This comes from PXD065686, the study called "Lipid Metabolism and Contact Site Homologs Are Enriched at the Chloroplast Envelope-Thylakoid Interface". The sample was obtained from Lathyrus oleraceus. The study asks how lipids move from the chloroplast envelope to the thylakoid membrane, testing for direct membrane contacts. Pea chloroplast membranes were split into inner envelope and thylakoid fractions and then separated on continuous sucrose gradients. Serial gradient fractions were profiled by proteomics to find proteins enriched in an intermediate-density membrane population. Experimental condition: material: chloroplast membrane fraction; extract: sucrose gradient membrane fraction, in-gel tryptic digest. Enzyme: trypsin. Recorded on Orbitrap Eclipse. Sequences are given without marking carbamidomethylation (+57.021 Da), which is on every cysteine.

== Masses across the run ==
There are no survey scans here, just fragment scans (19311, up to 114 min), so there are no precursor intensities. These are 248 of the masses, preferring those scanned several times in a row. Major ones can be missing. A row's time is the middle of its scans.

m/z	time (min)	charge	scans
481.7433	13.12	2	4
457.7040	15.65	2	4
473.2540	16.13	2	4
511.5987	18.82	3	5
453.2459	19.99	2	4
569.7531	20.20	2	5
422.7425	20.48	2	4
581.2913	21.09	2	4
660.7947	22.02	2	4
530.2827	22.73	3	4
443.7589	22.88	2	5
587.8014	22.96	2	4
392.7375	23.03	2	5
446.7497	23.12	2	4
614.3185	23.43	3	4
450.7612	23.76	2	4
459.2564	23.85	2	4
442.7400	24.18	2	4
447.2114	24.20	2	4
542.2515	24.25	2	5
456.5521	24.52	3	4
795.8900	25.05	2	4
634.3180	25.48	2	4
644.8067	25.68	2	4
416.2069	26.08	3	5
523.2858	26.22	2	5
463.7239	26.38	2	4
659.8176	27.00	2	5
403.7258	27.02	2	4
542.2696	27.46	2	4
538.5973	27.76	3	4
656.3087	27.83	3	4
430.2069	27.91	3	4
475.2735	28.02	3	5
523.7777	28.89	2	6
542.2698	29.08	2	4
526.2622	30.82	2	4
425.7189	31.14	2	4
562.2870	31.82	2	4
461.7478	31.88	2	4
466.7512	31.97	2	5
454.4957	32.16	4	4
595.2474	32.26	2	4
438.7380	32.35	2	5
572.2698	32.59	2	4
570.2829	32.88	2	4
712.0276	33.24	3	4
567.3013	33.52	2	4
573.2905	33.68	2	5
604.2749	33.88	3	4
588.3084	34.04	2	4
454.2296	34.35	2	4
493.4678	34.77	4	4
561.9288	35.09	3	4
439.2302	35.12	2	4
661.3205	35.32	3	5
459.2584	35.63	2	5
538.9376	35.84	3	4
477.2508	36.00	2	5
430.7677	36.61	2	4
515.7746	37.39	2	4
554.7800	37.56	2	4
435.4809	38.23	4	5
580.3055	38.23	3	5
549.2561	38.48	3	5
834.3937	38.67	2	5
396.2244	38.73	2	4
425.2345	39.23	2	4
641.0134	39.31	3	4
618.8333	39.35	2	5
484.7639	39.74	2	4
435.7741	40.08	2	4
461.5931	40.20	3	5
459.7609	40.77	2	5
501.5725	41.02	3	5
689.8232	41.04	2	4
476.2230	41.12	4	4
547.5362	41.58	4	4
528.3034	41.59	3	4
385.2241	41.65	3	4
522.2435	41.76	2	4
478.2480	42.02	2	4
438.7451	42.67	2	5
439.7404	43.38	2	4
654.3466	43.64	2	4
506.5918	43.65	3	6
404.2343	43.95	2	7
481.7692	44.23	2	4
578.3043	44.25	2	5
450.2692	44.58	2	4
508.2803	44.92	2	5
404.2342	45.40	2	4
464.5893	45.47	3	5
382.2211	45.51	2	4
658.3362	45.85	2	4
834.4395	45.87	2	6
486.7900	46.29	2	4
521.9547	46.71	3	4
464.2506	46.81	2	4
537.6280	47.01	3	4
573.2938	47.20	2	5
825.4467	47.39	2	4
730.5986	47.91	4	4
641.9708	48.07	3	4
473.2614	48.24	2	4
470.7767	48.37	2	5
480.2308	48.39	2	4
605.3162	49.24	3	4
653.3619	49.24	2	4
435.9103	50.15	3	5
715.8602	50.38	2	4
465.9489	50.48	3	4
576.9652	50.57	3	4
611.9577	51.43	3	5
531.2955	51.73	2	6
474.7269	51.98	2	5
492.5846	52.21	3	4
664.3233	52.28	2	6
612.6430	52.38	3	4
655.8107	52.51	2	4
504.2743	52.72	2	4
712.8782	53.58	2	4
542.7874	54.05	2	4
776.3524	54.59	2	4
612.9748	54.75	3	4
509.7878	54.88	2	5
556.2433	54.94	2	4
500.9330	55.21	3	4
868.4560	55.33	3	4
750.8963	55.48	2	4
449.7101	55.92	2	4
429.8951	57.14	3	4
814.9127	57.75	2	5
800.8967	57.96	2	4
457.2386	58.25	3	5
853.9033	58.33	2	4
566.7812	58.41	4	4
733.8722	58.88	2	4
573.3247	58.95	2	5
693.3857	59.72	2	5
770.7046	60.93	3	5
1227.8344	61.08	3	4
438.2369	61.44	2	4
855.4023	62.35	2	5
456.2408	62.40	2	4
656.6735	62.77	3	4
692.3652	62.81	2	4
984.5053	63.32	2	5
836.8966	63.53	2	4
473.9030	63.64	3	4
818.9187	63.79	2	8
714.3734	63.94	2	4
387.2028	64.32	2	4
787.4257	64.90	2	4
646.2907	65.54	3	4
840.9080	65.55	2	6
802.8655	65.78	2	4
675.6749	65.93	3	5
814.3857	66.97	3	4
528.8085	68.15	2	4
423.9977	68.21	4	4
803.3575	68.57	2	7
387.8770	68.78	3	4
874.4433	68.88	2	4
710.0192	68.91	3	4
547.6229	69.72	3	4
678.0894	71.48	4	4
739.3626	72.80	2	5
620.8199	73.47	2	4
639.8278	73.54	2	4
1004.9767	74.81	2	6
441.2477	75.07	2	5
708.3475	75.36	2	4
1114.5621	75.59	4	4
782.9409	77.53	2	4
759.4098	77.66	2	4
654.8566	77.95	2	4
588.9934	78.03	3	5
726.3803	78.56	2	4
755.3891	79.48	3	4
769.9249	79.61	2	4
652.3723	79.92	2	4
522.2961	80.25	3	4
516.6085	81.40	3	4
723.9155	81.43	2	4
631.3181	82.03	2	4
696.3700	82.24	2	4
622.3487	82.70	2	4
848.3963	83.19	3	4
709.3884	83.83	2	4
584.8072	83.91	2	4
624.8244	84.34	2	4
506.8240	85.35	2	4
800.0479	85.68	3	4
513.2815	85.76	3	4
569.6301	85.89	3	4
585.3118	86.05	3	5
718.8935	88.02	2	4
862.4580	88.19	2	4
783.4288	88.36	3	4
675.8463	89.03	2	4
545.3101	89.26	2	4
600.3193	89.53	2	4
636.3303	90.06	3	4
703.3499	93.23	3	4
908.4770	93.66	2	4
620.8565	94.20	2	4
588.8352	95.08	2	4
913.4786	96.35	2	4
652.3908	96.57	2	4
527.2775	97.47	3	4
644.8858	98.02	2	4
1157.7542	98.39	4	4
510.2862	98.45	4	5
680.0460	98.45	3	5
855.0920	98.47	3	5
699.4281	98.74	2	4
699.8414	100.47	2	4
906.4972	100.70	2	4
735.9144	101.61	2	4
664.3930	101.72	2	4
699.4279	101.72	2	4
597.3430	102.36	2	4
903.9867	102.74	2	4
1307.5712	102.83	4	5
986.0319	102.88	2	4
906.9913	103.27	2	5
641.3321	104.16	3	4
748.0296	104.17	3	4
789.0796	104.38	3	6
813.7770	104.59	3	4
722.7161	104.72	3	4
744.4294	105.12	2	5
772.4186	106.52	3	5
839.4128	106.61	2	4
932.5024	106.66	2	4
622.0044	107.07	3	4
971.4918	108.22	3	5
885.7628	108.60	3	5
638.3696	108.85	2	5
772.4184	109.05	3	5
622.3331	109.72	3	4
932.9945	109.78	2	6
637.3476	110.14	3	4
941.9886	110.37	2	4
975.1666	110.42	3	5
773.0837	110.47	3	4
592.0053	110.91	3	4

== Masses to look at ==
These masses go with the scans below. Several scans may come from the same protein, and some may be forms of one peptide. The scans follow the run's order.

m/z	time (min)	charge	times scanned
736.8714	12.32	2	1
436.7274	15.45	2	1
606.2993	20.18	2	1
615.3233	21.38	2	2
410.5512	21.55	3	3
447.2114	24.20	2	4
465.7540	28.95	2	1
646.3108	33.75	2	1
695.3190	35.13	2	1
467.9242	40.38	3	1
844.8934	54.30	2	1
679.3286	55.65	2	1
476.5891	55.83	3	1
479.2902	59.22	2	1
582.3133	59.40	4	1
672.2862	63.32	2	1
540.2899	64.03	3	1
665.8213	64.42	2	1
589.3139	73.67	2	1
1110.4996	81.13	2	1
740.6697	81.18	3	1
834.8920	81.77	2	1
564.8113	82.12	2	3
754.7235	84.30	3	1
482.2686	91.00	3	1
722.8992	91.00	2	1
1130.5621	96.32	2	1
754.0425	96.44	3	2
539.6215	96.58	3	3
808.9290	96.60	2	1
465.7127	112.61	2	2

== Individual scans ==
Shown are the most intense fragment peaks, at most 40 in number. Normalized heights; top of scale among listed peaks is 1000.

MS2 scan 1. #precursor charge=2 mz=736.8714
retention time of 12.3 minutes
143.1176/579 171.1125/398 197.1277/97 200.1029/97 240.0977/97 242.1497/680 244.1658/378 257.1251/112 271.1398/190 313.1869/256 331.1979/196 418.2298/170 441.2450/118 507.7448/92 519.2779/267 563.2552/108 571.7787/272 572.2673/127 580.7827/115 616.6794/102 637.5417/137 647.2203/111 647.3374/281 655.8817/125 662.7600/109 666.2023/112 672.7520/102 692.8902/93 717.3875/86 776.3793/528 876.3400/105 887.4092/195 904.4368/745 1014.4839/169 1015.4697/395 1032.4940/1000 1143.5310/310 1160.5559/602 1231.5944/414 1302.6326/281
Peak labels:
| m/z | ion |
|---|---|
| 143.1176 | a2 |
| 171.1125 | b2 |
| 200.1029 | int. AQ |
| 242.1497 | b3 |
| 244.1658 | y2 |
| 257.1251 | int. QQ |
| 271.1398 | int. AAQ |
| 313.1869 | b4 |
| 331.1979 | y3 |
| 418.2298 | y4 |
| 441.2450 | b5 |
| 507.7448 | y9-18^2+ |
| 519.2779 | y5 |
| 571.7787 | y10-18^2+ |
| 572.2673 | y10-17^2+ |
| 580.7827 | y10^2+ |
| 647.3374 | y6 |
| 776.3793 | y7 |
| 887.4092 | y8-17 |
| 904.4368 | y8 |
| 1014.4839 | y9-18 |
| 1015.4697 | y9-17 |
| 1032.4940 | y9 |
| 1143.5310 | y10-17 |
| 1160.5559 | y10 |
| 1231.5944 | y11 |
| 1302.6326 | y12 |
Top hit: AVAAQQQEQTSSPK
Match confidence: 0.99
Source protein: Sec-independent protein translocase protein TATB, chloroplastic (TATB, Q94G16)

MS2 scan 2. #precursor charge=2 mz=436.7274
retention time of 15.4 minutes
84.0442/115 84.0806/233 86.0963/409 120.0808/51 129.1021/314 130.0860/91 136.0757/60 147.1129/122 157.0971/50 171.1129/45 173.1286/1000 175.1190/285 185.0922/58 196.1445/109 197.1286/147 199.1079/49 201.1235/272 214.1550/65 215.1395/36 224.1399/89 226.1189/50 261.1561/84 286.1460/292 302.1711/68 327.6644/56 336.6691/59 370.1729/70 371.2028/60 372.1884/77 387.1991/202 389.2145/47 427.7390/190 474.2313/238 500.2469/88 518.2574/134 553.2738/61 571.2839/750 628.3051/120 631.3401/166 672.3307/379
Peak labels:
| m/z | ion |
|---|---|
| 86.0963 | imm(L/I) |
| 157.0971 | int. PS-28 |
| 171.1129 | int. TP-28 |
| 173.1286 | a2 |
| 175.1190 | y1 |
| 185.0922 | int. PS |
| 197.1286 | int. IT-18 |
| 199.1079 | int. TP |
| 201.1235 | b2 |
| 215.1395 | int. IT |
| 286.1460 | y5^2+ |
| 302.1711 | b3 |
| 327.6644 | y6-18^2+ |
| 336.6691 | y6^2+ |
| 370.1729 | y3-17 |
| 387.1991 | y3 |
| 474.2313 | y4 |
| 553.2738 | y5-18 |
| 571.2839 | y5 |
| 672.3307 | y6 |
Top hit: SITPSPDR
Match confidence: 0.99
Source protein: Gamma carbonic anhydrase-like 2 (KIW84_070965, A0A9D4VIZ5)

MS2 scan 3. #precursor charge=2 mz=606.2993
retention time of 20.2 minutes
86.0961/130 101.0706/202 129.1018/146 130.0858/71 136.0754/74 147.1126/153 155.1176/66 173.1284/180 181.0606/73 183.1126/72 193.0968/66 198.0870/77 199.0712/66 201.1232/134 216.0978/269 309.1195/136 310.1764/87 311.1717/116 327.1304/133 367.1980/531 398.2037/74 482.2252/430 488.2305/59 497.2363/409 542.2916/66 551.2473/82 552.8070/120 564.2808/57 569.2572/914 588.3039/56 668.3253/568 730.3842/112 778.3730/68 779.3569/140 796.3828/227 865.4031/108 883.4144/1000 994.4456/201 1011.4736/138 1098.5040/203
Peak labels:
| m/z | ion |
|---|---|
| 86.0961 | imm(L/I) |
| 101.0706 | a1 |
| 129.1018 | y1-18 |
| 130.0858 | y1-17 |
| 147.1126 | y1 |
| 198.0870 | b2-18 |
| 199.0712 | b2-17 |
| 201.1232 | y2-17 |
| 216.0978 | b2 |
| 779.3569 | b7 |
| 994.4456 | b9 |
Top hit: QSSDFLTSQAK
Match confidence: 0.90
Source protein: N-acyl-aliphatic-L-amino acid amidohydrolase (KIW84_063189, A0A9D4W897)

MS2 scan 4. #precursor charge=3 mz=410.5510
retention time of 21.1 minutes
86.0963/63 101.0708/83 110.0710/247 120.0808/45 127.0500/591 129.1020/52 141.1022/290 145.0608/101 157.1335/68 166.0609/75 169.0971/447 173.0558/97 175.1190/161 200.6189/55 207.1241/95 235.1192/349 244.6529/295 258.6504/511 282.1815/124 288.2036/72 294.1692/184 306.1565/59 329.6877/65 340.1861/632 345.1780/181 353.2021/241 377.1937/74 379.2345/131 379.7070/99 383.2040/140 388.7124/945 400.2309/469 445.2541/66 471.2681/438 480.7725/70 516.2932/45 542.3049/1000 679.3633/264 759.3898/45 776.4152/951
Peak labels:
| m/z | ion |
|---|---|
| 86.0963 | imm(L/I) |
| 101.0708 | imm(Q) |
| 110.0710 | imm(H) |
| 141.1022 | int. PA-28 |
| 145.0608 | a2 |
| 169.0971 | int. PA |
| 173.0558 | b2 |
| 175.1190 | y1 |
| 200.6189 | y3^2+ |
| 207.1241 | int. PH-28 |
| 235.1192 | int. PH |
| 282.1815 | int. PAI |
| 306.1565 | int. PHA |
| 340.1861 | y6^2+ |
| 353.2021 | y10^3+ |
| 377.1937 | int. PHAA |
| 379.2345 | int. PAIP |
| 383.2040 | y3-17 |
| 388.7124 | y7^2+ |
| 400.2309 | y3 |
| 445.2541 | y8^2+ |
| 471.2681 | y4 |
| 480.7725 | y9^2+ |
| 516.2932 | int. PAIPH |
| 542.3049 | y5 |
| 679.3633 | y6 |
| 776.4152 | y7 |
Top hit: GDPAIPHAAPQR
Match confidence: 0.99
Source protein: Uncharacterized protein (KIW84_061989, A0A9D5A582)

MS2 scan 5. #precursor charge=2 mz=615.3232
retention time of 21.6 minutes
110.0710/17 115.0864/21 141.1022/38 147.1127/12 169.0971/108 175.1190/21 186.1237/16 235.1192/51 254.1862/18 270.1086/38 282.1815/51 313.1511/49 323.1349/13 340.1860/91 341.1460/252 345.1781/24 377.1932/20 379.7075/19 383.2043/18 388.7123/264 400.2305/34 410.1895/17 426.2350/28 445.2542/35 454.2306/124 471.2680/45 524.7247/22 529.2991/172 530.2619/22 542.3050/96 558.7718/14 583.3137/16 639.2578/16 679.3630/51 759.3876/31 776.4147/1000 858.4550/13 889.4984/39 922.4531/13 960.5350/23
The same neutral mass as scan 4, in a different charge state and at about the same time. The peaks in common include scan 4's y3, y4, y5, y6, y6^2+, y7, y7^2+ and y8^2+.
Peak labels:
| m/z | ion |
|---|---|
| 110.0710 | imm(H) |
| 141.1022 | int. PA-28 |
| 169.0971 | int. PA |
| 175.1190 | y1 |
| 235.1192 | int. PH |
| 270.1086 | b3 |
| 282.1815 | int. PAI |
| 313.1511 | a4 |
| 323.1349 | b4-18 |
| 340.1860 | y6^2+ |
| 341.1460 | b4 |
| 377.1932 | int. PHAA |
| 383.2043 | y3-17 |
| 388.7123 | y7^2+ |
| 400.2305 | y3 |
| 426.2350 | a5 |
| 445.2542 | y8^2+ |
| 454.2306 | b5 |
| 471.2680 | y4 |
| 529.2991 | y10^2+ |
| 542.3050 | y5 |
| 679.3630 | y6 |
| 776.4147 | y7 |
| 889.4984 | y8 |
| 960.5350 | y9 |
Top hit: GDPAIPHAAPQR
Match confidence: 0.99
Source protein: Uncharacterized protein (KIW84_061989, A0A9D5A582)

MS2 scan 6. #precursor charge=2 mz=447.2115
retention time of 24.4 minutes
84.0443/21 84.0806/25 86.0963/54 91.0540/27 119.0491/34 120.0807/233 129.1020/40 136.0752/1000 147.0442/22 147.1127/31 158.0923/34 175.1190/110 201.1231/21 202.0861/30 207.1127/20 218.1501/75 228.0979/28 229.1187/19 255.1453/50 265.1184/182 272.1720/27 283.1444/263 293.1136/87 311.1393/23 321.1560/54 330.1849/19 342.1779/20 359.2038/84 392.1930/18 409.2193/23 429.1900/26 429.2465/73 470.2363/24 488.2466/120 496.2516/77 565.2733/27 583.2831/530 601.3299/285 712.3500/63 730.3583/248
Peak labels:
| m/z | ion |
|---|---|
| 120.0807 | imm(F) |
| 136.0752 | imm(Y) |
| 158.0923 | y1-17 |
| 175.1190 | y1 |
| 283.1444 | a2 |
| 311.1393 | b2 |
| 321.1560 | y2-17 |
| 392.1930 | y3-17 |
| 409.2193 | y3 |
| 496.2516 | y4 |
| 565.2733 | y5-18 |
| 583.2831 | y5 |
| 730.3583 | y6 |
Top hit: YFSSAYR
Match confidence: 0.99
Source protein: Uncharacterized protein (KIW84_061989, A0A9D5A582)

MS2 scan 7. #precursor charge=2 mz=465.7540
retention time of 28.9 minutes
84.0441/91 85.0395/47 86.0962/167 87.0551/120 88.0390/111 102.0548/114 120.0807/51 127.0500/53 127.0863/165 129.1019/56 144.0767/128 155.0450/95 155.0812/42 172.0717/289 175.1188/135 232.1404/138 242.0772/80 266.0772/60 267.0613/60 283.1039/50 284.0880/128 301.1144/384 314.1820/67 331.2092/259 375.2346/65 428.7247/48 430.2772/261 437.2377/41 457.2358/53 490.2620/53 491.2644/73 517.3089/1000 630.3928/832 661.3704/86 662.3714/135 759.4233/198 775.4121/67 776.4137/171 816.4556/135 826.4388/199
Peak labels:
| m/z | ion |
|---|---|
| 84.0441 | imm(E-18) |
| 86.0962 | imm(L/I) |
| 87.0551 | a1 |
| 102.0548 | imm(E) |
| 144.0767 | a2 |
| 155.0450 | b2-17 |
| 172.0717 | b2 |
| 175.1188 | y1 |
| 232.1404 | y2 |
| 283.1039 | b3-18 |
| 284.0880 | b3-17 |
| 301.1144 | b3 |
| 314.1820 | y3-17 |
| 331.2092 | y3 |
| 430.2772 | y4 |
| 457.2358 | parent-17^2+ |
| 517.3089 | y5 |
| 630.3928 | y6 |
| 816.4556 | y8 |
Top hit: NGELSVVGR
Match confidence: 0.99
Source protein: Uncharacterized protein (KIW84_076701, A0A9D4W0K0)

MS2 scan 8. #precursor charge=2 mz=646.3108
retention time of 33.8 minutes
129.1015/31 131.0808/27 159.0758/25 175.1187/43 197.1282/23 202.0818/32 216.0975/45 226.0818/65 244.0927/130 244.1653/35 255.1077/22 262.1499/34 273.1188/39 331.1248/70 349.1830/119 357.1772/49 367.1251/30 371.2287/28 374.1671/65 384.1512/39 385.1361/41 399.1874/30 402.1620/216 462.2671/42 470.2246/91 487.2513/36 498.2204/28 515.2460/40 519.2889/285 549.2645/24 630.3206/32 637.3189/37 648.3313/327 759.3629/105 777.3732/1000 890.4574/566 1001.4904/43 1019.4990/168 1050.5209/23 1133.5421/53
Peak labels:
| m/z | ion |
|---|---|
| 131.0808 | a2 |
| 159.0758 | b2 |
| 175.1187 | y1 |
| 202.0818 | int. SN |
| 216.0975 | int. NE-28 |
| 226.0818 | int. NE-18 |
| 244.0927 | int. NE |
| 255.1077 | b3-18 |
| 262.1499 | y2 |
| 273.1188 | b3 |
| 331.1248 | int. SNE |
| 349.1830 | y3 |
| 357.1772 | int. NEI |
| 374.1671 | a4 |
| 384.1512 | b4-18 |
| 385.1361 | b4-17 |
| 402.1620 | b4 |
| 462.2671 | y4 |
| 487.2513 | a5 |
| 498.2204 | b5-17 |
| 515.2460 | b5 |
| 519.2889 | y5 |
| 630.3206 | y6-18 |
| 648.3313 | y6 |
| 759.3629 | y7-18 |
| 777.3732 | y7 |
| 890.4574 | y8 |
| 1001.4904 | y9-18 |
| 1019.4990 | y9 |
| 1133.5421 | y10 |
Top hit: ASNEIEEGLSSR
Match confidence: 0.99
Source protein: Uroporphyrinogen-III synthase (KIW84_051512, A0A9D4WML3)

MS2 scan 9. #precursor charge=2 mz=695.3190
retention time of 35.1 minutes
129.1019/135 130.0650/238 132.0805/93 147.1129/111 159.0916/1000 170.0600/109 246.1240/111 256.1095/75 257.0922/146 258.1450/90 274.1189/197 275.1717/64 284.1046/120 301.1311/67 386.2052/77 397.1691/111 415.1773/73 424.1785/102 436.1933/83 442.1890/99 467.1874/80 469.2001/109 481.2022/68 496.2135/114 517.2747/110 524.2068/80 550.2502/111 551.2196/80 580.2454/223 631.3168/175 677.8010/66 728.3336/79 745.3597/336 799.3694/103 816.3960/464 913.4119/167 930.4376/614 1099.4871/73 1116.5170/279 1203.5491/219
Peak labels:
| m/z | ion |
|---|---|
| 129.1019 | y1-18 |
| 147.1129 | y1 |
| 159.0916 | imm(W) |
| 246.1240 | a2 |
| 256.1095 | b2-18 |
| 258.1450 | y2-17 |
| 274.1189 | b2 |
| 275.1717 | y2 |
| 301.1311 | int. WN |
| 386.2052 | y3-17 |
| 442.1890 | b3-18 |
| 517.2747 | y4 |
| 550.2502 | y9-17^2+ |
| 631.3168 | y5 |
| 728.3336 | y6-17 |
| 745.3597 | y6 |
| 799.3694 | y7-17 |
| 816.3960 | y7 |
| 913.4119 | y8-17 |
| 930.4376 | y8 |
| 1099.4871 | y9-17 |
| 1116.5170 | y9 |
| 1203.5491 | y10 |
Top hit: WSWNANNNQQK
Match confidence: 0.99
Source protein: Glycine-rich protein (KIW84_033230, A0A9D4XX24)

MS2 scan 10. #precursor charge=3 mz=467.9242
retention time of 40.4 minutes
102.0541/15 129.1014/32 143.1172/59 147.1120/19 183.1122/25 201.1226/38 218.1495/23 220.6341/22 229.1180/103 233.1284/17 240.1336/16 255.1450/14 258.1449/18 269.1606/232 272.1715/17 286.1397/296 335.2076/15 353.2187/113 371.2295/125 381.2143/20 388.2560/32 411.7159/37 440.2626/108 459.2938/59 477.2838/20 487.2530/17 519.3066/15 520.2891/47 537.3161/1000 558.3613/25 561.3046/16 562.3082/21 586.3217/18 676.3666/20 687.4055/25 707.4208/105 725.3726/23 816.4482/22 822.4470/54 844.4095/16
Peak labels:
| m/z | ion |
|---|---|
| 102.0541 | imm(E) |
| 129.1014 | y1-18 |
| 147.1120 | y1 |
| 183.1122 | b2-17 |
| 201.1226 | y2-17 |
| 218.1495 | y2 |
| 240.1336 | b3-17 |
| 371.2295 | y4-17 |
| 388.2560 | y4 |
| 459.2938 | y5 |
| 487.2530 | b5 |
| 558.3613 | y6 |
| 586.3217 | b6 |
| 687.4055 | y7 |
| 816.4482 | y8 |
| 844.4095 | b8 |
Top hit: AKGETVEEVAGLAK
Match confidence: 0.99
Source protein: anthranilate phosphoribosyltransferase (KIW84_053385, A0A9D4WSN1)

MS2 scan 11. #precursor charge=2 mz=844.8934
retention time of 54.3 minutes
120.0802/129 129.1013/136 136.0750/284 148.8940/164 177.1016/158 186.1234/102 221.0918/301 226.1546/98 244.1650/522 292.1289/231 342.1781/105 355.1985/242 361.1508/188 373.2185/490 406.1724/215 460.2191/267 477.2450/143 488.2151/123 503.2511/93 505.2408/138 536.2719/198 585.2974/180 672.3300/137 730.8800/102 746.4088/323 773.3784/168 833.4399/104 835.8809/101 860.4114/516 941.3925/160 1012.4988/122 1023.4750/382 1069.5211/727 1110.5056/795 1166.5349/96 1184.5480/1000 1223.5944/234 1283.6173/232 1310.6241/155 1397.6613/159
Peak labels:
| m/z | ion |
|---|---|
| 120.0802 | imm(F) |
| 136.0750 | imm(Y) |
| 177.1016 | a2 |
| 292.1289 | b3 |
| 361.1508 | b4-18 |
| 373.2185 | y3 |
| 585.2974 | y5 |
| 672.3300 | y6 |
| 773.3784 | y7 |
| 835.8809 | parent-18^2+ |
| 860.4114 | y8 |
| 1023.4750 | y9 |
| 1110.5056 | y10 |
| 1223.5944 | y11 |
| 1310.6241 | y12 |
| 1397.6613 | y13 |
Top hit: GFSSSLSYSTSPDPTR
Match confidence: 0.99
Source protein: DUF7734 domain-containing protein (KIW84_061282, A0A9D5A471)

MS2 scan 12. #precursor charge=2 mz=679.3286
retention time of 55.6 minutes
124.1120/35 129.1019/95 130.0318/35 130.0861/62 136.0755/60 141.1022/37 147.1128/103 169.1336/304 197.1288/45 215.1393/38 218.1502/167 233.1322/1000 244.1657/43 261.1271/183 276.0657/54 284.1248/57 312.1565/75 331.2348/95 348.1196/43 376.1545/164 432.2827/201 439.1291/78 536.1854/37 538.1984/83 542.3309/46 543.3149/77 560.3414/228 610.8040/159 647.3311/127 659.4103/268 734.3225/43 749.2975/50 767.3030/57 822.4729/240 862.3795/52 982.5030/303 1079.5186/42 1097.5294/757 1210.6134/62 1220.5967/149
Peak labels:
| m/z | ion |
|---|---|
| 129.1019 | y1-18 |
| 130.0861 | y1-17 |
| 136.0755 | imm(Y) |
| 147.1128 | y1 |
| 197.1288 | b2-64 |
| 215.1393 | int. TL |
| 218.1502 | y2 |
| 233.1322 | a2 |
| 261.1271 | b2 |
| 276.0657 | int. DC |
| 312.1565 | b3-64 |
| 331.2348 | y3 |
| 376.1545 | b3 |
| 432.2827 | y4 |
| 439.1291 | int. DCY |
| 536.1854 | b4 |
| 538.1984 | int. DCYV |
| 542.3309 | y5-18 |
| 543.3149 | y5-17 |
| 560.3414 | y5 |
| 647.3311 | parent-64^2+ |
| 659.4103 | y6 |
| 734.3225 | b6-64 |
| 822.4729 | y7 |
| 862.3795 | b7-64 |
| 982.5030 | y8 |
| 1079.5186 | y9-18 |
| 1097.5294 | y9 |
| 1210.6134 | y10 |
Top hit: M[Oxidation]IDCYVQTLAK
Match confidence: 0.99
Source protein: Multiple organellar RNA editing factor 2 (KIW84_063336, A0A9D4WAX6)

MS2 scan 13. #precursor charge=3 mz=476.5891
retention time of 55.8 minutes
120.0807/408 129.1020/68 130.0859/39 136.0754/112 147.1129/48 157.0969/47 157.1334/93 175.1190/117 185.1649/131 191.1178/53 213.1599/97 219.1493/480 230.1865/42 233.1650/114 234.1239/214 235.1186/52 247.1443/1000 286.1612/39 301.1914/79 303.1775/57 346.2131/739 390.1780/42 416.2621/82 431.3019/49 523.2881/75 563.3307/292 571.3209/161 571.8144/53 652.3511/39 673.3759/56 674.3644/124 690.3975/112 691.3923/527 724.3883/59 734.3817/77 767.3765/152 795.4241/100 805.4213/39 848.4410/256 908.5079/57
Peak labels:
| m/z | ion |
|---|---|
| 120.0807 | imm(F) |
| 129.1020 | y1-18 |
| 130.0859 | y1-17 |
| 147.1129 | y1 |
| 157.0969 | a2 |
| 523.2881 | y9^2+ |
| 571.8144 | y10^2+ |
| 724.3883 | y6 |
| 795.4241 | y7 |
| 805.4213 | b8 |
| 908.5079 | y8 |
Top hit: SPTPHIATTFLDK
Match confidence: 0.90
Source protein: Magnesium-dependent phosphatase 1 (KIW84_072597, A0A9D4VLE2)

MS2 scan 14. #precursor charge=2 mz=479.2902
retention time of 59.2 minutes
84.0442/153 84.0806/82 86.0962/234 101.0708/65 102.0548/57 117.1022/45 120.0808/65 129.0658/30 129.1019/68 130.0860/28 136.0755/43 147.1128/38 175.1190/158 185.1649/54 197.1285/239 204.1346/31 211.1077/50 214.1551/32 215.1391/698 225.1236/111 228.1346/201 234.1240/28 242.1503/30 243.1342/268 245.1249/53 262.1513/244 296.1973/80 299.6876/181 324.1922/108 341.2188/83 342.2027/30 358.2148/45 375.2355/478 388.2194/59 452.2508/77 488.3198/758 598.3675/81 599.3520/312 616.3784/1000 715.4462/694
Peak labels:
| m/z | ion |
|---|---|
| 84.0442 | imm(E-18) |
| 86.0962 | imm(L/I) |
| 101.0708 | imm(Q) |
| 102.0548 | a1 |
| 175.1190 | y1 |
| 214.1551 | int. QI-28 |
| 215.1391 | a2 |
| 225.1236 | b2-18 |
| 228.1346 | int. VQ |
| 242.1503 | int. QI |
| 243.1342 | b2 |
| 245.1249 | y2-17 |
| 262.1513 | y2 |
| 299.6876 | y5-18^2+ |
| 324.1922 | b3-18 |
| 341.2188 | int. LVQ |
| 342.2027 | b3 |
| 375.2355 | y3 |
| 452.2508 | b4-18 |
| 488.3198 | y4 |
| 598.3675 | y5-18 |
| 599.3520 | y5-17 |
| 616.3784 | y5 |
| 715.4462 | y6 |
Top hit: ELVQILSR
Match confidence: 0.99
Source protein: Sulfhydryl oxidase (KIW84_045288, A0A9D5AX23)

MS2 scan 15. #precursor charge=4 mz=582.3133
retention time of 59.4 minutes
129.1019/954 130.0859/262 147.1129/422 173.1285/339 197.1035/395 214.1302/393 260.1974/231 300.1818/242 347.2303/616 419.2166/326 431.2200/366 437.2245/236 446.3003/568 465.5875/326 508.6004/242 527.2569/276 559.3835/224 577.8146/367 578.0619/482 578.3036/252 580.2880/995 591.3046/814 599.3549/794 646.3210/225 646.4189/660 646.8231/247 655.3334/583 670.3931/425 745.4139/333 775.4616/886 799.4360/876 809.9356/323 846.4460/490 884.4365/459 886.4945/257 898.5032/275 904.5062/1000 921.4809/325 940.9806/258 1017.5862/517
Peak labels:
| m/z | ion |
|---|---|
| 129.1019 | y1-18 |
| 130.0859 | y1-17 |
| 147.1129 | y1 |
| 197.1035 | b2-17 |
| 214.1302 | b2 |
| 260.1974 | y2 |
| 347.2303 | y3 |
| 419.2166 | b8^2+ |
| 437.2245 | b12^3+ |
| 446.3003 | y4 |
| 527.2569 | b10^2+ |
| 559.3835 | y5 |
| 577.8146 | parent-18^4+ |
| 578.0619 | parent-17^4+ |
| 580.2880 | b6 |
| 591.3046 | b11^2+ |
| 646.3210 | b12-18^2+ |
| 646.4189 | y6 |
| 646.8231 | b12-17^2+ |
| 655.3334 | b12^2+ |
| 745.4139 | y13^2+ |
| 775.4616 | y7 |
| 809.9356 | y14^2+ |
| 884.4365 | b16^2+ |
| 886.4945 | y8-18 |
| 904.5062 | y8 |
| 940.9806 | b17^2+ |
| 1017.5862 | y9 |
Top hit: GRPPGDKESEKQIEESIVSLK
Match confidence: 0.99
Source protein: Major facilitator superfamily (MFS) profile domain-containing protein (KIW84_075686, A0A9D4VW02)
Probably mixed in: TKEM[Oxidation]IQVVEAPDIVR [z=3] - y5 599.3549, y6 670.3931, y7 799.4360, b7 846.4460, y8 898.5032

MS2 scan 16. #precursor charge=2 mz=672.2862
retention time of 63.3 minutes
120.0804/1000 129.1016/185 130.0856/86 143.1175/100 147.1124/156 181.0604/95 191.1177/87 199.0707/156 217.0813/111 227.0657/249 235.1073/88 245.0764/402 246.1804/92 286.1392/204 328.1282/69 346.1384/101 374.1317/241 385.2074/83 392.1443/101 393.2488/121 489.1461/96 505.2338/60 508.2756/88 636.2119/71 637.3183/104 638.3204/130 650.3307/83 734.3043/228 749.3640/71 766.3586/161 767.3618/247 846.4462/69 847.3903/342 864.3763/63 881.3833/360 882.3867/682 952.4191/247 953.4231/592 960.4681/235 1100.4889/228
Peak labels:
| m/z | ion |
|---|---|
| 120.0804 | imm(F) |
| 129.1016 | y1-18 |
| 130.0856 | y1-17 |
| 147.1124 | y1 |
| 217.0813 | a2 |
| 227.0657 | b2-18 |
| 245.0764 | b2 |
| 246.1804 | y2 |
| 374.1317 | b3-18 |
| 392.1443 | b3 |
| 393.2488 | y3 |
| 489.1461 | int. DEED |
| 508.2756 | y4 |
| 637.3183 | y5 |
| 766.3586 | y6 |
| 881.3833 | y7 |
| 952.4191 | y8 |
Top hit: EDFADEEDFVK
Match confidence: 0.99
Source protein: Lycopene epsilon cyclase (KIW84_013864, A0A9D5GYP2)

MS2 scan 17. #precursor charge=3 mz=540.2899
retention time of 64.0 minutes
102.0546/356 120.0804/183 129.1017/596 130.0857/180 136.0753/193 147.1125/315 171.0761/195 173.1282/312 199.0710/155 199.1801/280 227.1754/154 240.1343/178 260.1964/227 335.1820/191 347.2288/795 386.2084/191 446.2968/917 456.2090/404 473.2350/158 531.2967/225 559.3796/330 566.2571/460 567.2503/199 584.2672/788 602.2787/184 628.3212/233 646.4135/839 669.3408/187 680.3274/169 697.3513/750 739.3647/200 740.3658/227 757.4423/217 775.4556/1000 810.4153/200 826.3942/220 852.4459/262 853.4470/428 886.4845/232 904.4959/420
Compared with scan 15, the neutral mass is about 707.38 Da lighter. Recurring here: that scan's y1, y2, y3, y4, y5, y6, y7 and y8.
Peak labels:
| m/z | ion |
|---|---|
| 102.0546 | a1 |
| 129.1017 | y1-18 |
| 130.0857 | y1-17 |
| 147.1125 | y1 |
| 199.0710 | b2-18 |
| 260.1964 | y2 |
| 347.2288 | y3 |
| 446.2968 | y4 |
| 456.2090 | b4-18 |
| 473.2350 | int. SEKQ |
| 559.3796 | y5 |
| 584.2672 | b5-18 |
| 602.2787 | b5 |
| 646.4135 | y6 |
| 697.3513 | b6-18 |
| 757.4423 | y7-18 |
| 775.4556 | y7 |
| 826.3942 | b7-18 |
| 886.4845 | y8-18 |
| 904.4959 | y8 |
Top hit: ESEKQIEESIVSLK
Match confidence: 0.99
Source protein: Major facilitator superfamily (MFS) profile domain-containing protein (KIW84_075686, A0A9D4VW02)

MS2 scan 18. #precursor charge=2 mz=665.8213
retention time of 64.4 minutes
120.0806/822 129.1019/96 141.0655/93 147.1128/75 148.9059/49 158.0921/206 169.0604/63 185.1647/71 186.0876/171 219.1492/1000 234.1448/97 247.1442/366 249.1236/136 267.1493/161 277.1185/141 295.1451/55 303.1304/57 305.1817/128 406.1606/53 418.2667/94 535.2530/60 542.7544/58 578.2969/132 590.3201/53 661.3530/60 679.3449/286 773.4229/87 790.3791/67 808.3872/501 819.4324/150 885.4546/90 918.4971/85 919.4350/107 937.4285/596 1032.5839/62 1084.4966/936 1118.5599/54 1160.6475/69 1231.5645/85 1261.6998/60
Peak labels:
| m/z | ion |
|---|---|
| 120.0806 | imm(F) |
| 129.1019 | y1-18 |
| 147.1128 | y1 |
| 219.1492 | a2 |
| 234.1448 | y2 |
| 247.1442 | b2 |
| 249.1236 | int. FE-28 |
| 267.1493 | int. FF-28 |
| 277.1185 | int. FE |
| 295.1451 | int. FF |
| 305.1817 | y3 |
| 406.1606 | int. FEE |
| 418.2667 | y4 |
| 542.7544 | y9^2+ |
| 578.2969 | y5 |
| 679.3449 | y6 |
| 790.3791 | y7-18 |
| 808.3872 | y7 |
| 937.4285 | y8 |
| 1084.4966 | y9 |
| 1231.5645 | y10 |
Top hit: VFFEETCLASK
Match confidence: 0.99
Source protein: Lycopene epsilon cyclase (KIW84_013864, A0A9D5GYP2)

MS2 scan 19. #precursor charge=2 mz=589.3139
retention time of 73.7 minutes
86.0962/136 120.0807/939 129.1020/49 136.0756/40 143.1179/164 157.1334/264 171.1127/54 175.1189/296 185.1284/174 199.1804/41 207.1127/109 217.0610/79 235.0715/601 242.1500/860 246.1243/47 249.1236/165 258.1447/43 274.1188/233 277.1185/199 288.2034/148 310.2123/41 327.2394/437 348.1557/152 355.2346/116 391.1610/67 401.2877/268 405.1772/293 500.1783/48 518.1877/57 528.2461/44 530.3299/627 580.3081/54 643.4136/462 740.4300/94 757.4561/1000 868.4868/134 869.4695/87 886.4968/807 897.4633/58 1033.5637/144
Peak labels:
| m/z | ion |
|---|---|
| 86.0962 | imm(L/I) |
| 120.0807 | imm(F) |
| 175.1189 | y1 |
| 249.1236 | int. FE-28 |
| 274.1188 | b3-18 |
| 277.1185 | int. FE |
| 288.2034 | y2 |
| 391.1610 | int. FEN |
| 401.2877 | y3 |
| 518.1877 | b5-17 |
| 530.3299 | y4 |
| 580.3081 | parent-18^2+ |
| 643.4136 | y5 |
| 740.4300 | y6-17 |
| 757.4561 | y6 |
| 868.4868 | y7-18 |
| 869.4695 | y7-17 |
| 886.4968 | y7 |
| 1033.5637 | y8 |
Top hit: GSFENLELIR
Match confidence: 0.99
Source protein: indole-3-glycerol-phosphate synthase (KIW84_014981, A0A9D5BPV9)

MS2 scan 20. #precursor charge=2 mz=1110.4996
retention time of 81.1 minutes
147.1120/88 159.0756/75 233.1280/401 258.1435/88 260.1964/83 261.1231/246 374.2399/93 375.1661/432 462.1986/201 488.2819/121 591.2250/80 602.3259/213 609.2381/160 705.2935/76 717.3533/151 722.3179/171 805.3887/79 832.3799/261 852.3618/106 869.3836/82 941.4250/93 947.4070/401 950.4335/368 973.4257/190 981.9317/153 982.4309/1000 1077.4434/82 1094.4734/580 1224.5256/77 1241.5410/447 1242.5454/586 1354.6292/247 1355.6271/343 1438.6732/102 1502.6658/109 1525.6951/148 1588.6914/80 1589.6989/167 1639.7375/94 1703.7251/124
Peak labels:
| m/z | ion |
|---|---|
| 147.1120 | y1 |
| 159.0756 | b2 |
| 258.1435 | b3 |
| 260.1964 | y2 |
| 374.2399 | y3 |
| 375.1661 | int. PYN |
| 462.1986 | int. PYNS |
| 488.2819 | y4 |
| 602.3259 | y5 |
| 717.3533 | y6 |
| 722.3179 | int. PYNSM[Oxidation]L |
| 832.3799 | y7 |
| 947.4070 | y8 |
| 973.4257 | y16-17^2+ |
| 981.9317 | y16^2+ |
| 1077.4434 | y9-17 |
| 1094.4734 | y9 |
| 1224.5256 | y10-17 |
| 1241.5410 | y10 |
| 1242.5454 | y10 13C |
| 1354.6292 | y11 |
| 1355.6271 | y11 13C |
| 1588.6914 | y13 |
Top hit: TGVPYNSM[Oxidation]LFFDDDNNNIK
Match confidence: 0.99
Source protein: Magnesium-dependent phosphatase 1 (KIW84_072597, A0A9D4VLE2)

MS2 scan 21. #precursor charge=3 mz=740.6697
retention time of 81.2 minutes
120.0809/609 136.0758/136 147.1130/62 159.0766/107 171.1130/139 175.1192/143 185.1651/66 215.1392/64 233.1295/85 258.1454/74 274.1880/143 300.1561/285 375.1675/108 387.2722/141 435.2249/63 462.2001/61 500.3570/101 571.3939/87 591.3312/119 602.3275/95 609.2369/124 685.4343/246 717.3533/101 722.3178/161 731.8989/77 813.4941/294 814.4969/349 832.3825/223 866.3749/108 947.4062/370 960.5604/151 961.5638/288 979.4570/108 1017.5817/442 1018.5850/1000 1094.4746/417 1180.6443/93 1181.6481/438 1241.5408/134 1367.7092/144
The same neutral mass as scan 20, in a different charge state and at about the same time. Recurring here: scan 20's b3, y1, y5, y6, y7, y8, y9 and y10.
Peak labels:
| m/z | ion |
|---|---|
| 120.0809 | imm(F) |
| 136.0758 | imm(Y) |
| 147.1130 | y1 |
| 159.0766 | b2 |
| 258.1454 | b3 |
| 375.1675 | int. PYN |
| 462.2001 | int. PYNS |
| 602.3275 | y5 |
| 609.2369 | int. PYNSM[Oxidation] |
| 717.3533 | y6 |
| 722.3178 | int. PYNSM[Oxidation]L |
| 832.3825 | y7 |
| 866.3749 | b8 |
| 947.4062 | y8 |
| 979.4570 | b9 |
| 1094.4746 | y9 |
| 1241.5408 | y10 |
Top hit: TGVPYNSM[Oxidation]LFFDDDNNNIK
Match confidence: 0.99
Source protein: Magnesium-dependent phosphatase 1 (KIW84_072597, A0A9D4VLE2)

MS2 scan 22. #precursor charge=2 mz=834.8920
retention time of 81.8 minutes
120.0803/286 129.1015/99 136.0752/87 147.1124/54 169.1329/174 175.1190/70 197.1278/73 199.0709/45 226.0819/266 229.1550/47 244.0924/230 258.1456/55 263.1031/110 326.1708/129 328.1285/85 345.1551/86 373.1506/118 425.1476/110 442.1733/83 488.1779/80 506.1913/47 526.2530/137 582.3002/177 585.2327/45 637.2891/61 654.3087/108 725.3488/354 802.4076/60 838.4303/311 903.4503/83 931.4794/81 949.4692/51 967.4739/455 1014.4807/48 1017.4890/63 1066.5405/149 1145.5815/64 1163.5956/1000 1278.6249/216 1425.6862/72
Peak labels:
| m/z | ion |
|---|---|
| 120.0803 | imm(F) |
| 129.1015 | y1-18 |
| 136.0752 | imm(Y) |
| 147.1124 | y1 |
| 169.1329 | int. PV-28 |
| 197.1278 | int. PV |
| 226.0819 | b2-18 |
| 244.0924 | b2 |
| 258.1456 | y2-18 |
| 263.1031 | int. FD |
| 326.1708 | int. PVE |
| 373.1506 | b3-18 |
| 488.1779 | b4-18 |
| 506.1913 | b4 |
| 526.2530 | y4 |
| 582.3002 | y10^2+ |
| 585.2327 | b5-18 |
| 637.2891 | y5-17 |
| 654.3087 | y5 |
| 725.3488 | y6 |
| 838.4303 | y7 |
| 949.4692 | y8-18 |
| 967.4739 | y8 |
| 1066.5405 | y9 |
| 1145.5815 | y10-18 |
| 1163.5956 | y10 |
| 1278.6249 | y11 |
| 1425.6862 | y12 |
Top hit: ENFDPVEIAQSYEK
Match confidence: 0.99
Source protein: indole-3-glycerol-phosphate synthase (KIW84_014981, A0A9D5BPV9)

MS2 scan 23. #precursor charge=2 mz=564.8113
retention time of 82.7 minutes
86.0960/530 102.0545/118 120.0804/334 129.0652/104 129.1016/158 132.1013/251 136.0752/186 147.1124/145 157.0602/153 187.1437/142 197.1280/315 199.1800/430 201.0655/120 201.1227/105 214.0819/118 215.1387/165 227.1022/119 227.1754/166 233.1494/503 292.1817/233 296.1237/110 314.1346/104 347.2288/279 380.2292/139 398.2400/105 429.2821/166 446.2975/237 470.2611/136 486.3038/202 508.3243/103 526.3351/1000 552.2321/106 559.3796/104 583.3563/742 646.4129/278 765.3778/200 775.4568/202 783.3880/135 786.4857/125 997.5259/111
Against scan 17, the neutral mass is about 490.24 Da lighter. Recurring here: scan 17's y1, y3, y4, y5, y6 and y7.
Peak labels:
| m/z | ion |
|---|---|
| 86.0960 | imm(L/I) |
| 102.0545 | imm(E) |
| 129.1016 | y1-18 |
| 147.1124 | y1 |
| 197.1280 | a2 |
| 347.2288 | y3 |
| 446.2975 | y4 |
| 552.2321 | b5-18 |
| 559.3796 | y5 |
| 646.4129 | y6 |
| 775.4568 | y7 |
Top hit: [Gln->pyro-Glu]-QIEESIVSLK
Match confidence: 0.98
Source protein: Major facilitator superfamily (MFS) profile domain-containing protein (KIW84_075686, A0A9D4VW02)

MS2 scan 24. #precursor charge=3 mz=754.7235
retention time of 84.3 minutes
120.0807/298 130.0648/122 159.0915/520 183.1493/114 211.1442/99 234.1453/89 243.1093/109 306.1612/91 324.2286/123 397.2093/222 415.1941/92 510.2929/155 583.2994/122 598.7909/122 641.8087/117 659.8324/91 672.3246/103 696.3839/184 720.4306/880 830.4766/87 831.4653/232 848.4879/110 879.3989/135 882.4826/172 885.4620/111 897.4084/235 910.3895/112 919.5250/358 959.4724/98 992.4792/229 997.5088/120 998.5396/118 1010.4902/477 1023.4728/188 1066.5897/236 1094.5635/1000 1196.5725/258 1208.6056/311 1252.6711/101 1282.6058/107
Peak labels:
| m/z | ion |
|---|---|
| 120.0807 | imm(F) |
| 159.0915 | imm(W) |
| 183.1493 | int. PI-28 |
| 211.1442 | int. PI |
| 234.1453 | y2 |
| 324.2286 | int. PII |
| 397.2093 | y3 |
| 510.2929 | y4 |
| 598.7909 | b11^2+ |
| 672.3246 | b12^2+ |
| 720.4306 | y6 |
| 830.4766 | y7-18 |
| 831.4653 | y7-17 |
| 848.4879 | y7 |
| 879.3989 | b9-18 |
| 897.4084 | b9 |
| 919.5250 | y8 |
| 992.4792 | b10-18 |
| 1010.4902 | b10 |
| 1066.5897 | y9 |
| 1196.5725 | b11 |
| 1252.6711 | y10 |
Top hit: LGATQSHDSIWFAQPIIYSK
Match confidence: 0.90
Source protein: Small ribosomal subunit protein uS3c (rps3, D5MAM8)
Probably mixed in: TAQNPDSVINFFR [z=2] - b4 415.1941, y4 583.2994, y5 696.3839, y7 882.4826, y8 997.5088, y9 1094.5635, y10 1208.6056

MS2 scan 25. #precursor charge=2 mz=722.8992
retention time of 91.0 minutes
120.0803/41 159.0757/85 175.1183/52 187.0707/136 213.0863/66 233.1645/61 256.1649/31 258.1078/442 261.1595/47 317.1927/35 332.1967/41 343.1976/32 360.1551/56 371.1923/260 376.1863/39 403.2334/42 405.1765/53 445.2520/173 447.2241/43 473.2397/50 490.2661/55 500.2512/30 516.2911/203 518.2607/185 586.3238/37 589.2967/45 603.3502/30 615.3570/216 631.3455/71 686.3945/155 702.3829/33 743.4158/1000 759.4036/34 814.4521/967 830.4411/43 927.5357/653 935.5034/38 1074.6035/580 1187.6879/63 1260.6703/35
Peak labels:
| m/z | ion |
|---|---|
| 120.0803 | imm(F) |
| 159.0757 | a2 |
| 175.1183 | y1 |
| 187.0707 | b2 |
| 233.1645 | int. LF-28 |
| 256.1649 | int. AAL |
| 258.1078 | b3 |
| 261.1595 | int. LF |
| 317.1927 | y3 |
| 332.1967 | int. ALF |
| 343.1976 | a4 |
| 371.1923 | b4 |
| 403.2334 | int. AALF |
| 445.2520 | y5 |
| 490.2661 | a5 |
| 500.2512 | b5-18 |
| 516.2911 | y6 |
| 518.2607 | b5 |
| 603.3502 | a6 |
| 615.3570 | y7 |
| 631.3455 | b6 |
| 686.3945 | y8 |
| 702.3829 | b7 |
| 743.4158 | y9 |
| 759.4036 | b8 |
| 814.4521 | y10 |
| 830.4411 | b9 |
| 927.5357 | y11 |
| 1074.6035 | y12 |
| 1187.6879 | y13 |
Top hit: DAALFLAGAVAGAAAR
Match confidence: 0.99
Source protein: Uncharacterized protein (KIW84_076701, A0A9D4W0K0)

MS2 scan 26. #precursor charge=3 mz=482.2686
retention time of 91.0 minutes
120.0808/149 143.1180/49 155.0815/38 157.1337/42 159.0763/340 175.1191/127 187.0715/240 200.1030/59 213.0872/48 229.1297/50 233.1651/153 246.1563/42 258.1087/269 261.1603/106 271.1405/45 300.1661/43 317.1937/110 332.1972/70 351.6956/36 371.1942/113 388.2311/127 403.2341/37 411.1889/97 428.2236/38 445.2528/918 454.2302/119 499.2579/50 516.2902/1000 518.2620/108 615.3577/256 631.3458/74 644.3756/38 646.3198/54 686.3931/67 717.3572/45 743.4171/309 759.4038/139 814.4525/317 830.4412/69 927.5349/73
Same neutral mass as scan 25, in a different charge state and at about the same time. The peaks in common include scan 25's y3, y5, y6, y7, y8, y9, y10 and y11.
Peak labels:
| m/z | ion |
|---|---|
| 120.0808 | imm(F) |
| 159.0763 | a2 |
| 175.1191 | y1 |
| 187.0715 | b2 |
| 200.1030 | int. AGA |
| 229.1297 | y2-17 |
| 233.1651 | int. LF-28 |
| 246.1563 | y2 |
| 258.1087 | b3 |
| 261.1603 | int. LF |
| 271.1405 | int. AGAA |
| 300.1661 | y3-17 |
| 317.1937 | y3 |
| 332.1972 | int. ALF |
| 371.1942 | b4 |
| 388.2311 | y4 |
| 403.2341 | int. AALF |
| 428.2236 | y5-17 |
| 445.2528 | y5 |
| 499.2579 | y6-17 |
| 516.2902 | y6 |
| 518.2620 | b5 |
| 615.3577 | y7 |
| 631.3458 | b6 |
| 686.3931 | y8 |
| 743.4171 | y9 |
| 759.4038 | b8 |
| 814.4525 | y10 |
| 830.4412 | b9 |
| 927.5349 | y11 |
Top hit: DAALFLAGAVAGAAAR
Match confidence: 0.99
Source protein: Uncharacterized protein (KIW84_076701, A0A9D4W0K0)

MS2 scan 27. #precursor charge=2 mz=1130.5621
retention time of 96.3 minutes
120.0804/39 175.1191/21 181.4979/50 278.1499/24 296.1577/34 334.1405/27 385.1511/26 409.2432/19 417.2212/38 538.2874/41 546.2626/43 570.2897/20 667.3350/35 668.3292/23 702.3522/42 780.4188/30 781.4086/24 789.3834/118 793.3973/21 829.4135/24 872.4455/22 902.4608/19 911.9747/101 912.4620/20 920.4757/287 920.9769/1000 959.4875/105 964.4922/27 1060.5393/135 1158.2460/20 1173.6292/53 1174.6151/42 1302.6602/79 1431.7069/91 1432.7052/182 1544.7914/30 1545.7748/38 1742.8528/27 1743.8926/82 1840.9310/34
Peak labels:
| m/z | ion |
|---|---|
| 120.0804 | imm(F) |
| 175.1191 | y1 |
| 278.1499 | int. PPT-18 |
| 296.1577 | int. PPT |
| 334.1405 | b3 |
| 409.2432 | int. PPTI |
| 417.2212 | y3 |
| 538.2874 | int. PPTIE |
| 546.2626 | y4 |
| 702.3522 | y6 |
| 789.3834 | y7 |
| 829.4135 | b8 |
| 902.4608 | y8 |
| 920.4757 | y17^2+ |
| 959.4875 | y9 |
| 1060.5393 | y10 |
| 1173.6292 | y11 |
| 1302.6602 | y12 |
| 1431.7069 | y13 |
| 1544.7914 | y14 |
Top hit: EGFSPPTIEEITGISGVEQNR
Match confidence: 0.99
Source protein: Uncharacterized protein (KIW84_063855, A0A9D4WAY4)

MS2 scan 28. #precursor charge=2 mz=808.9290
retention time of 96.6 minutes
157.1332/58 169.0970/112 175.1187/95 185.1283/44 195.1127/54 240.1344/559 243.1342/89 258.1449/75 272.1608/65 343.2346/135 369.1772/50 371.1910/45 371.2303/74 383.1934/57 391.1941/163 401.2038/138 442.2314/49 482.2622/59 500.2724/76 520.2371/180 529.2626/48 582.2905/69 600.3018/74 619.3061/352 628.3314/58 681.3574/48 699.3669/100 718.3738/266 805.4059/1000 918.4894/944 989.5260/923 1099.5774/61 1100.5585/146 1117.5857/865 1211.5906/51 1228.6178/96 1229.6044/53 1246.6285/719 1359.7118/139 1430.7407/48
Peak labels:
| m/z | ion |
|---|---|
| 157.1332 | int. AL-28 |
| 169.0970 | b2-18 |
| 175.1187 | y1 |
| 185.1283 | int. AL |
| 240.1344 | b3-18 |
| 243.1342 | int. LE |
| 258.1449 | b3 |
| 272.1608 | int. SAL |
| 343.2346 | a4 |
| 371.1910 | int. LEQ |
| 371.2303 | b4 |
| 391.1941 | y3 |
| 401.2038 | int. SALE |
| 442.2314 | int. ALEQ |
| 482.2622 | b5-18 |
| 500.2724 | b5 |
| 520.2371 | y4 |
| 619.3061 | y5 |
| 628.3314 | b6 |
| 681.3574 | b7-18 |
| 699.3669 | b7 |
| 718.3738 | y6 |
| 805.4059 | y7 |
| 918.4894 | y8 |
| 989.5260 | y9 |
| 1099.5774 | y10-18 |
| 1100.5585 | y10-17 |
| 1117.5857 | y10 |
| 1228.6178 | y11-18 |
| 1229.6044 | y11-17 |
| 1246.6285 | y11 |
| 1359.7118 | y12 |
| 1430.7407 | y13 |
Top hit: VSALEQALSVVESER
Match confidence: 0.99
Source protein: Uncharacterized protein (KIW84_063855, A0A9D4WAY4)

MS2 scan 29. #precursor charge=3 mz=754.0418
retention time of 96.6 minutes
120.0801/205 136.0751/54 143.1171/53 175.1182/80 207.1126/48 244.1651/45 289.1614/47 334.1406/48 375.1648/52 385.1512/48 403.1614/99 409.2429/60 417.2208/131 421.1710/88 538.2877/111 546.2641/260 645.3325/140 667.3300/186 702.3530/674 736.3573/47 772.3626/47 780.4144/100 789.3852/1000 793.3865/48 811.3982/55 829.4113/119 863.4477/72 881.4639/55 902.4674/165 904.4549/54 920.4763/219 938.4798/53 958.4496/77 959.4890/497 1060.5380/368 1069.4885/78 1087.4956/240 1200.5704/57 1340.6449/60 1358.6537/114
Same neutral mass as scan 27, at another charge and at about the same time. The peaks in common include scan 27's y3, y4, y6, y7, y8, y9, y10 and y17^2+.
Peak labels:
| m/z | ion |
|---|---|
| 120.0801 | imm(F) |
| 175.1182 | y1 |
| 289.1614 | y2 |
| 334.1406 | b3 |
| 403.1614 | b4-18 |
| 409.2429 | int. PPTI |
| 417.2208 | y3 |
| 421.1710 | b4 |
| 538.2877 | int. PPTIE |
| 546.2641 | y4 |
| 645.3325 | y5 |
| 667.3300 | int. PPTIEE |
| 702.3530 | y6 |
| 772.3626 | y7-17 |
| 789.3852 | y7 |
| 811.3982 | b8-18 |
| 829.4113 | b8 |
| 863.4477 | y16-17^2+ |
| 902.4674 | y8 |
| 920.4763 | y17^2+ |
| 958.4496 | b9 |
| 959.4890 | y9 |
| 1060.5380 | y10 |
| 1069.4885 | b10-18 |
| 1087.4956 | b10 |
| 1200.5704 | b11 |
| 1340.6449 | b13-18 |
| 1358.6537 | b13 |
Top hit: EGFSPPTIEEITGISGVEQNR
Match confidence: 0.99
Source protein: Uncharacterized protein (KIW84_063855, A0A9D4WAY4)

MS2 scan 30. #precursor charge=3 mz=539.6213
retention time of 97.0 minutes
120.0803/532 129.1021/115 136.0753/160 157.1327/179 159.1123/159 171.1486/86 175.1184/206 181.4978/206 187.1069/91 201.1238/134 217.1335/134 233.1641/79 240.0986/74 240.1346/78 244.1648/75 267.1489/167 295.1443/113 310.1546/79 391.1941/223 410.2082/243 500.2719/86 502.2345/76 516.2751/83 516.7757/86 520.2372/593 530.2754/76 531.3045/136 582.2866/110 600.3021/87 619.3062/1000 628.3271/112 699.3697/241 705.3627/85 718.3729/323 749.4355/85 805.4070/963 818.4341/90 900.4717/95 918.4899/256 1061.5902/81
Same neutral mass as scan 28, at another charge and at about the same time. Shared peaks include scan 28's b7, y1, y3, y4, y5, y6, y7 and y8.
Peak labels:
| m/z | ion |
|---|---|
| 159.1123 | a2 |
| 175.1184 | y1 |
| 187.1069 | b2 |
| 201.1238 | int. LS |
| 240.1346 | b3-18 |
| 310.1546 | y5^2+ |
| 391.1941 | y3 |
| 500.2719 | b5 |
| 520.2372 | y4 |
| 619.3062 | y5 |
| 628.3271 | b6 |
| 699.3697 | b7 |
| 718.3729 | y6 |
| 805.4070 | y7 |
| 900.4717 | y8-18 |
| 918.4899 | y8 |
Top hit: VSALEQALSVVESER
Match confidence: 0.99
Source protein: Uncharacterized protein (KIW84_063855, A0A9D4WAY4)

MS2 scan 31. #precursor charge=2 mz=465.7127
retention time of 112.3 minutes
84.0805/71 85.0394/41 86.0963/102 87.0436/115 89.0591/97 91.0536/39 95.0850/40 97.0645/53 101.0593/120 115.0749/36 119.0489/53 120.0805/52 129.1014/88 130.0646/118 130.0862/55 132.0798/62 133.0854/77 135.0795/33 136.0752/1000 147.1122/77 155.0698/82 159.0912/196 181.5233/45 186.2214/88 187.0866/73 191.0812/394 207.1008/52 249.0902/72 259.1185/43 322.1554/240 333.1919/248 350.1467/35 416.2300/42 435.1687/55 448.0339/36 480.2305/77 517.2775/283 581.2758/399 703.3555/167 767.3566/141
Peak labels: no assignments
Top hit: unknown

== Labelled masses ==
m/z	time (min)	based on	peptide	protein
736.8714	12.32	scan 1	AVAAQQQEQTSSPK	TATB
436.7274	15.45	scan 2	SITPSPDR	Gamma carbonic anhydrase-like 2 (A0A9D4VIZ5)
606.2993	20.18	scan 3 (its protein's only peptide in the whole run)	QSSDFLTSQAK	N-acyl-aliphatic-L-amino acid amidohydrolase (A0A9D4W897) (rests on one peptide)
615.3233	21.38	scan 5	GDPAIPHAAPQR	Uncharacterized protein (A0A9D5A582)
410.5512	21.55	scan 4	GDPAIPHAAPQR	Uncharacterized protein (A0A9D5A582)
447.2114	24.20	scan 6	YFSSAYR	Uncharacterized protein (A0A9D5A582)
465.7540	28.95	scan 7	NGELSVVGR	Uncharacterized protein (A0A9D4W0K0)
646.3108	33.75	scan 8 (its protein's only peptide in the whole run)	ASNEIEEGLSSR	Uroporphyrinogen-III synthase (A0A9D4WML3) (rests on one peptide)
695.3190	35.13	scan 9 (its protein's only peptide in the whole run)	WSWNANNNQQK	Glycine-rich protein (A0A9D4XX24) (rests on one peptide)
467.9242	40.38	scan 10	AKGETVEEVAGLAK	anthranilate phosphoribosyltransferase (A0A9D4WSN1)
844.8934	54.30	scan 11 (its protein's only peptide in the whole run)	GFSSSLSYSTSPDPTR	DUF7734 domain-containing protein (A0A9D5A471) (rests on one peptide)
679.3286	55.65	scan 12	M[Oxidation]IDCYVQTLAK	Multiple organellar RNA editing factor 2 (A0A9D4WAX6)
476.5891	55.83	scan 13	SPTPHIATTFLDK	Magnesium-dependent phosphatase 1 (A0A9D4VLE2)
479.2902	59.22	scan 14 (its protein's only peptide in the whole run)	ELVQILSR	Sulfhydryl oxidase (A0A9D5AX23) (rests on one peptide)
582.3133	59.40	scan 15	GRPPGDKESEKQIEESIVSLK	Major facilitator superfamily (MFS) profile domain-containing protein (A0A9D4VW02)
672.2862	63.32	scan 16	EDFADEEDFVK	Lycopene epsilon cyclase (A0A9D5GYP2)
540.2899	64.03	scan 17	ESEKQIEESIVSLK	Major facilitator superfamily (MFS) profile domain-containing protein (A0A9D4VW02)
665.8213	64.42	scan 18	VFFEETCLASK	Lycopene epsilon cyclase (A0A9D5GYP2)
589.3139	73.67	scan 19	GSFENLELIR	indole-3-glycerol-phosphate synthase (A0A9D5BPV9)
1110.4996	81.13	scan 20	TGVPYNSM[Oxidation]LFFDDDNNNIK	Magnesium-dependent phosphatase 1 (A0A9D4VLE2)
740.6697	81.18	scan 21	TGVPYNSM[Oxidation]LFFDDDNNNIK	Magnesium-dependent phosphatase 1 (A0A9D4VLE2)
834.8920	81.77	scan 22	ENFDPVEIAQSYEK	indole-3-glycerol-phosphate synthase (A0A9D5BPV9)
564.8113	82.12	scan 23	[Gln->pyro-Glu]-QIEESIVSLK	Major facilitator superfamily (MFS) profile domain-containing protein (A0A9D4VW02)
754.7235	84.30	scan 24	LGATQSHDSIWFAQPIIYSK	rps3
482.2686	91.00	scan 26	DAALFLAGAVAGAAAR	Uncharacterized protein (A0A9D4W0K0)
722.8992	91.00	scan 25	DAALFLAGAVAGAAAR	Uncharacterized protein (A0A9D4W0K0)
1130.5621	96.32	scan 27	EGFSPPTIEEITGISGVEQNR	Uncharacterized protein (A0A9D4WAY4)
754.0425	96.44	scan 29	EGFSPPTIEEITGISGVEQNR	Uncharacterized protein (A0A9D4WAY4)
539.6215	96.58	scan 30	VSALEQALSVVESER	Uncharacterized protein (A0A9D4WAY4)
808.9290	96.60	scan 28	VSALEQALSVVESER	Uncharacterized protein (A0A9D4WAY4)
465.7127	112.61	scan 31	unknown	-

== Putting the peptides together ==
- Scans 4, 5 and 6: 2 peptides of Uncharacterized protein (KIW84_061989, A0A9D5A582). These scans cover residues 4-22 of its 100 residues.
- Scans 7, 25 and 26: 2 peptides of Uncharacterized protein (KIW84_076701, A0A9D4W0K0). These scans cover residues 85-100 and 180-188 of its 380 residues.
- Scans 13, 20 and 21: 2 peptides of Magnesium-dependent phosphatase 1 (KIW84_072597, A0A9D4VLE2). These scans cover residues 73-85 and 115-133 of its 176 residues.
- Scans 15, 17 and 23: 3 peptides of Major facilitator superfamily (MFS) profile domain-containing protein (KIW84_075686, A0A9D4VW02). These scans cover residues 310-330 of its 552 residues.
- Scans 16 and 18: 2 peptides of Lycopene epsilon cyclase (KIW84_013864, A0A9D5GYP2). These scans cover residues 67-77 and 322-332 of its 535 residues.
- Scans 19 and 22: 2 peptides of indole-3-glycerol-phosphate synthase (KIW84_014981, A0A9D5BPV9). These scans cover residues 186-199 and 216-225 of its 389 residues.
- Scans 27, 28, 29 and 30: 2 peptides of Uncharacterized protein (KIW84_063855, A0A9D4WAY4). These scans cover residues 105-125 and 235-249 of its 257 residues.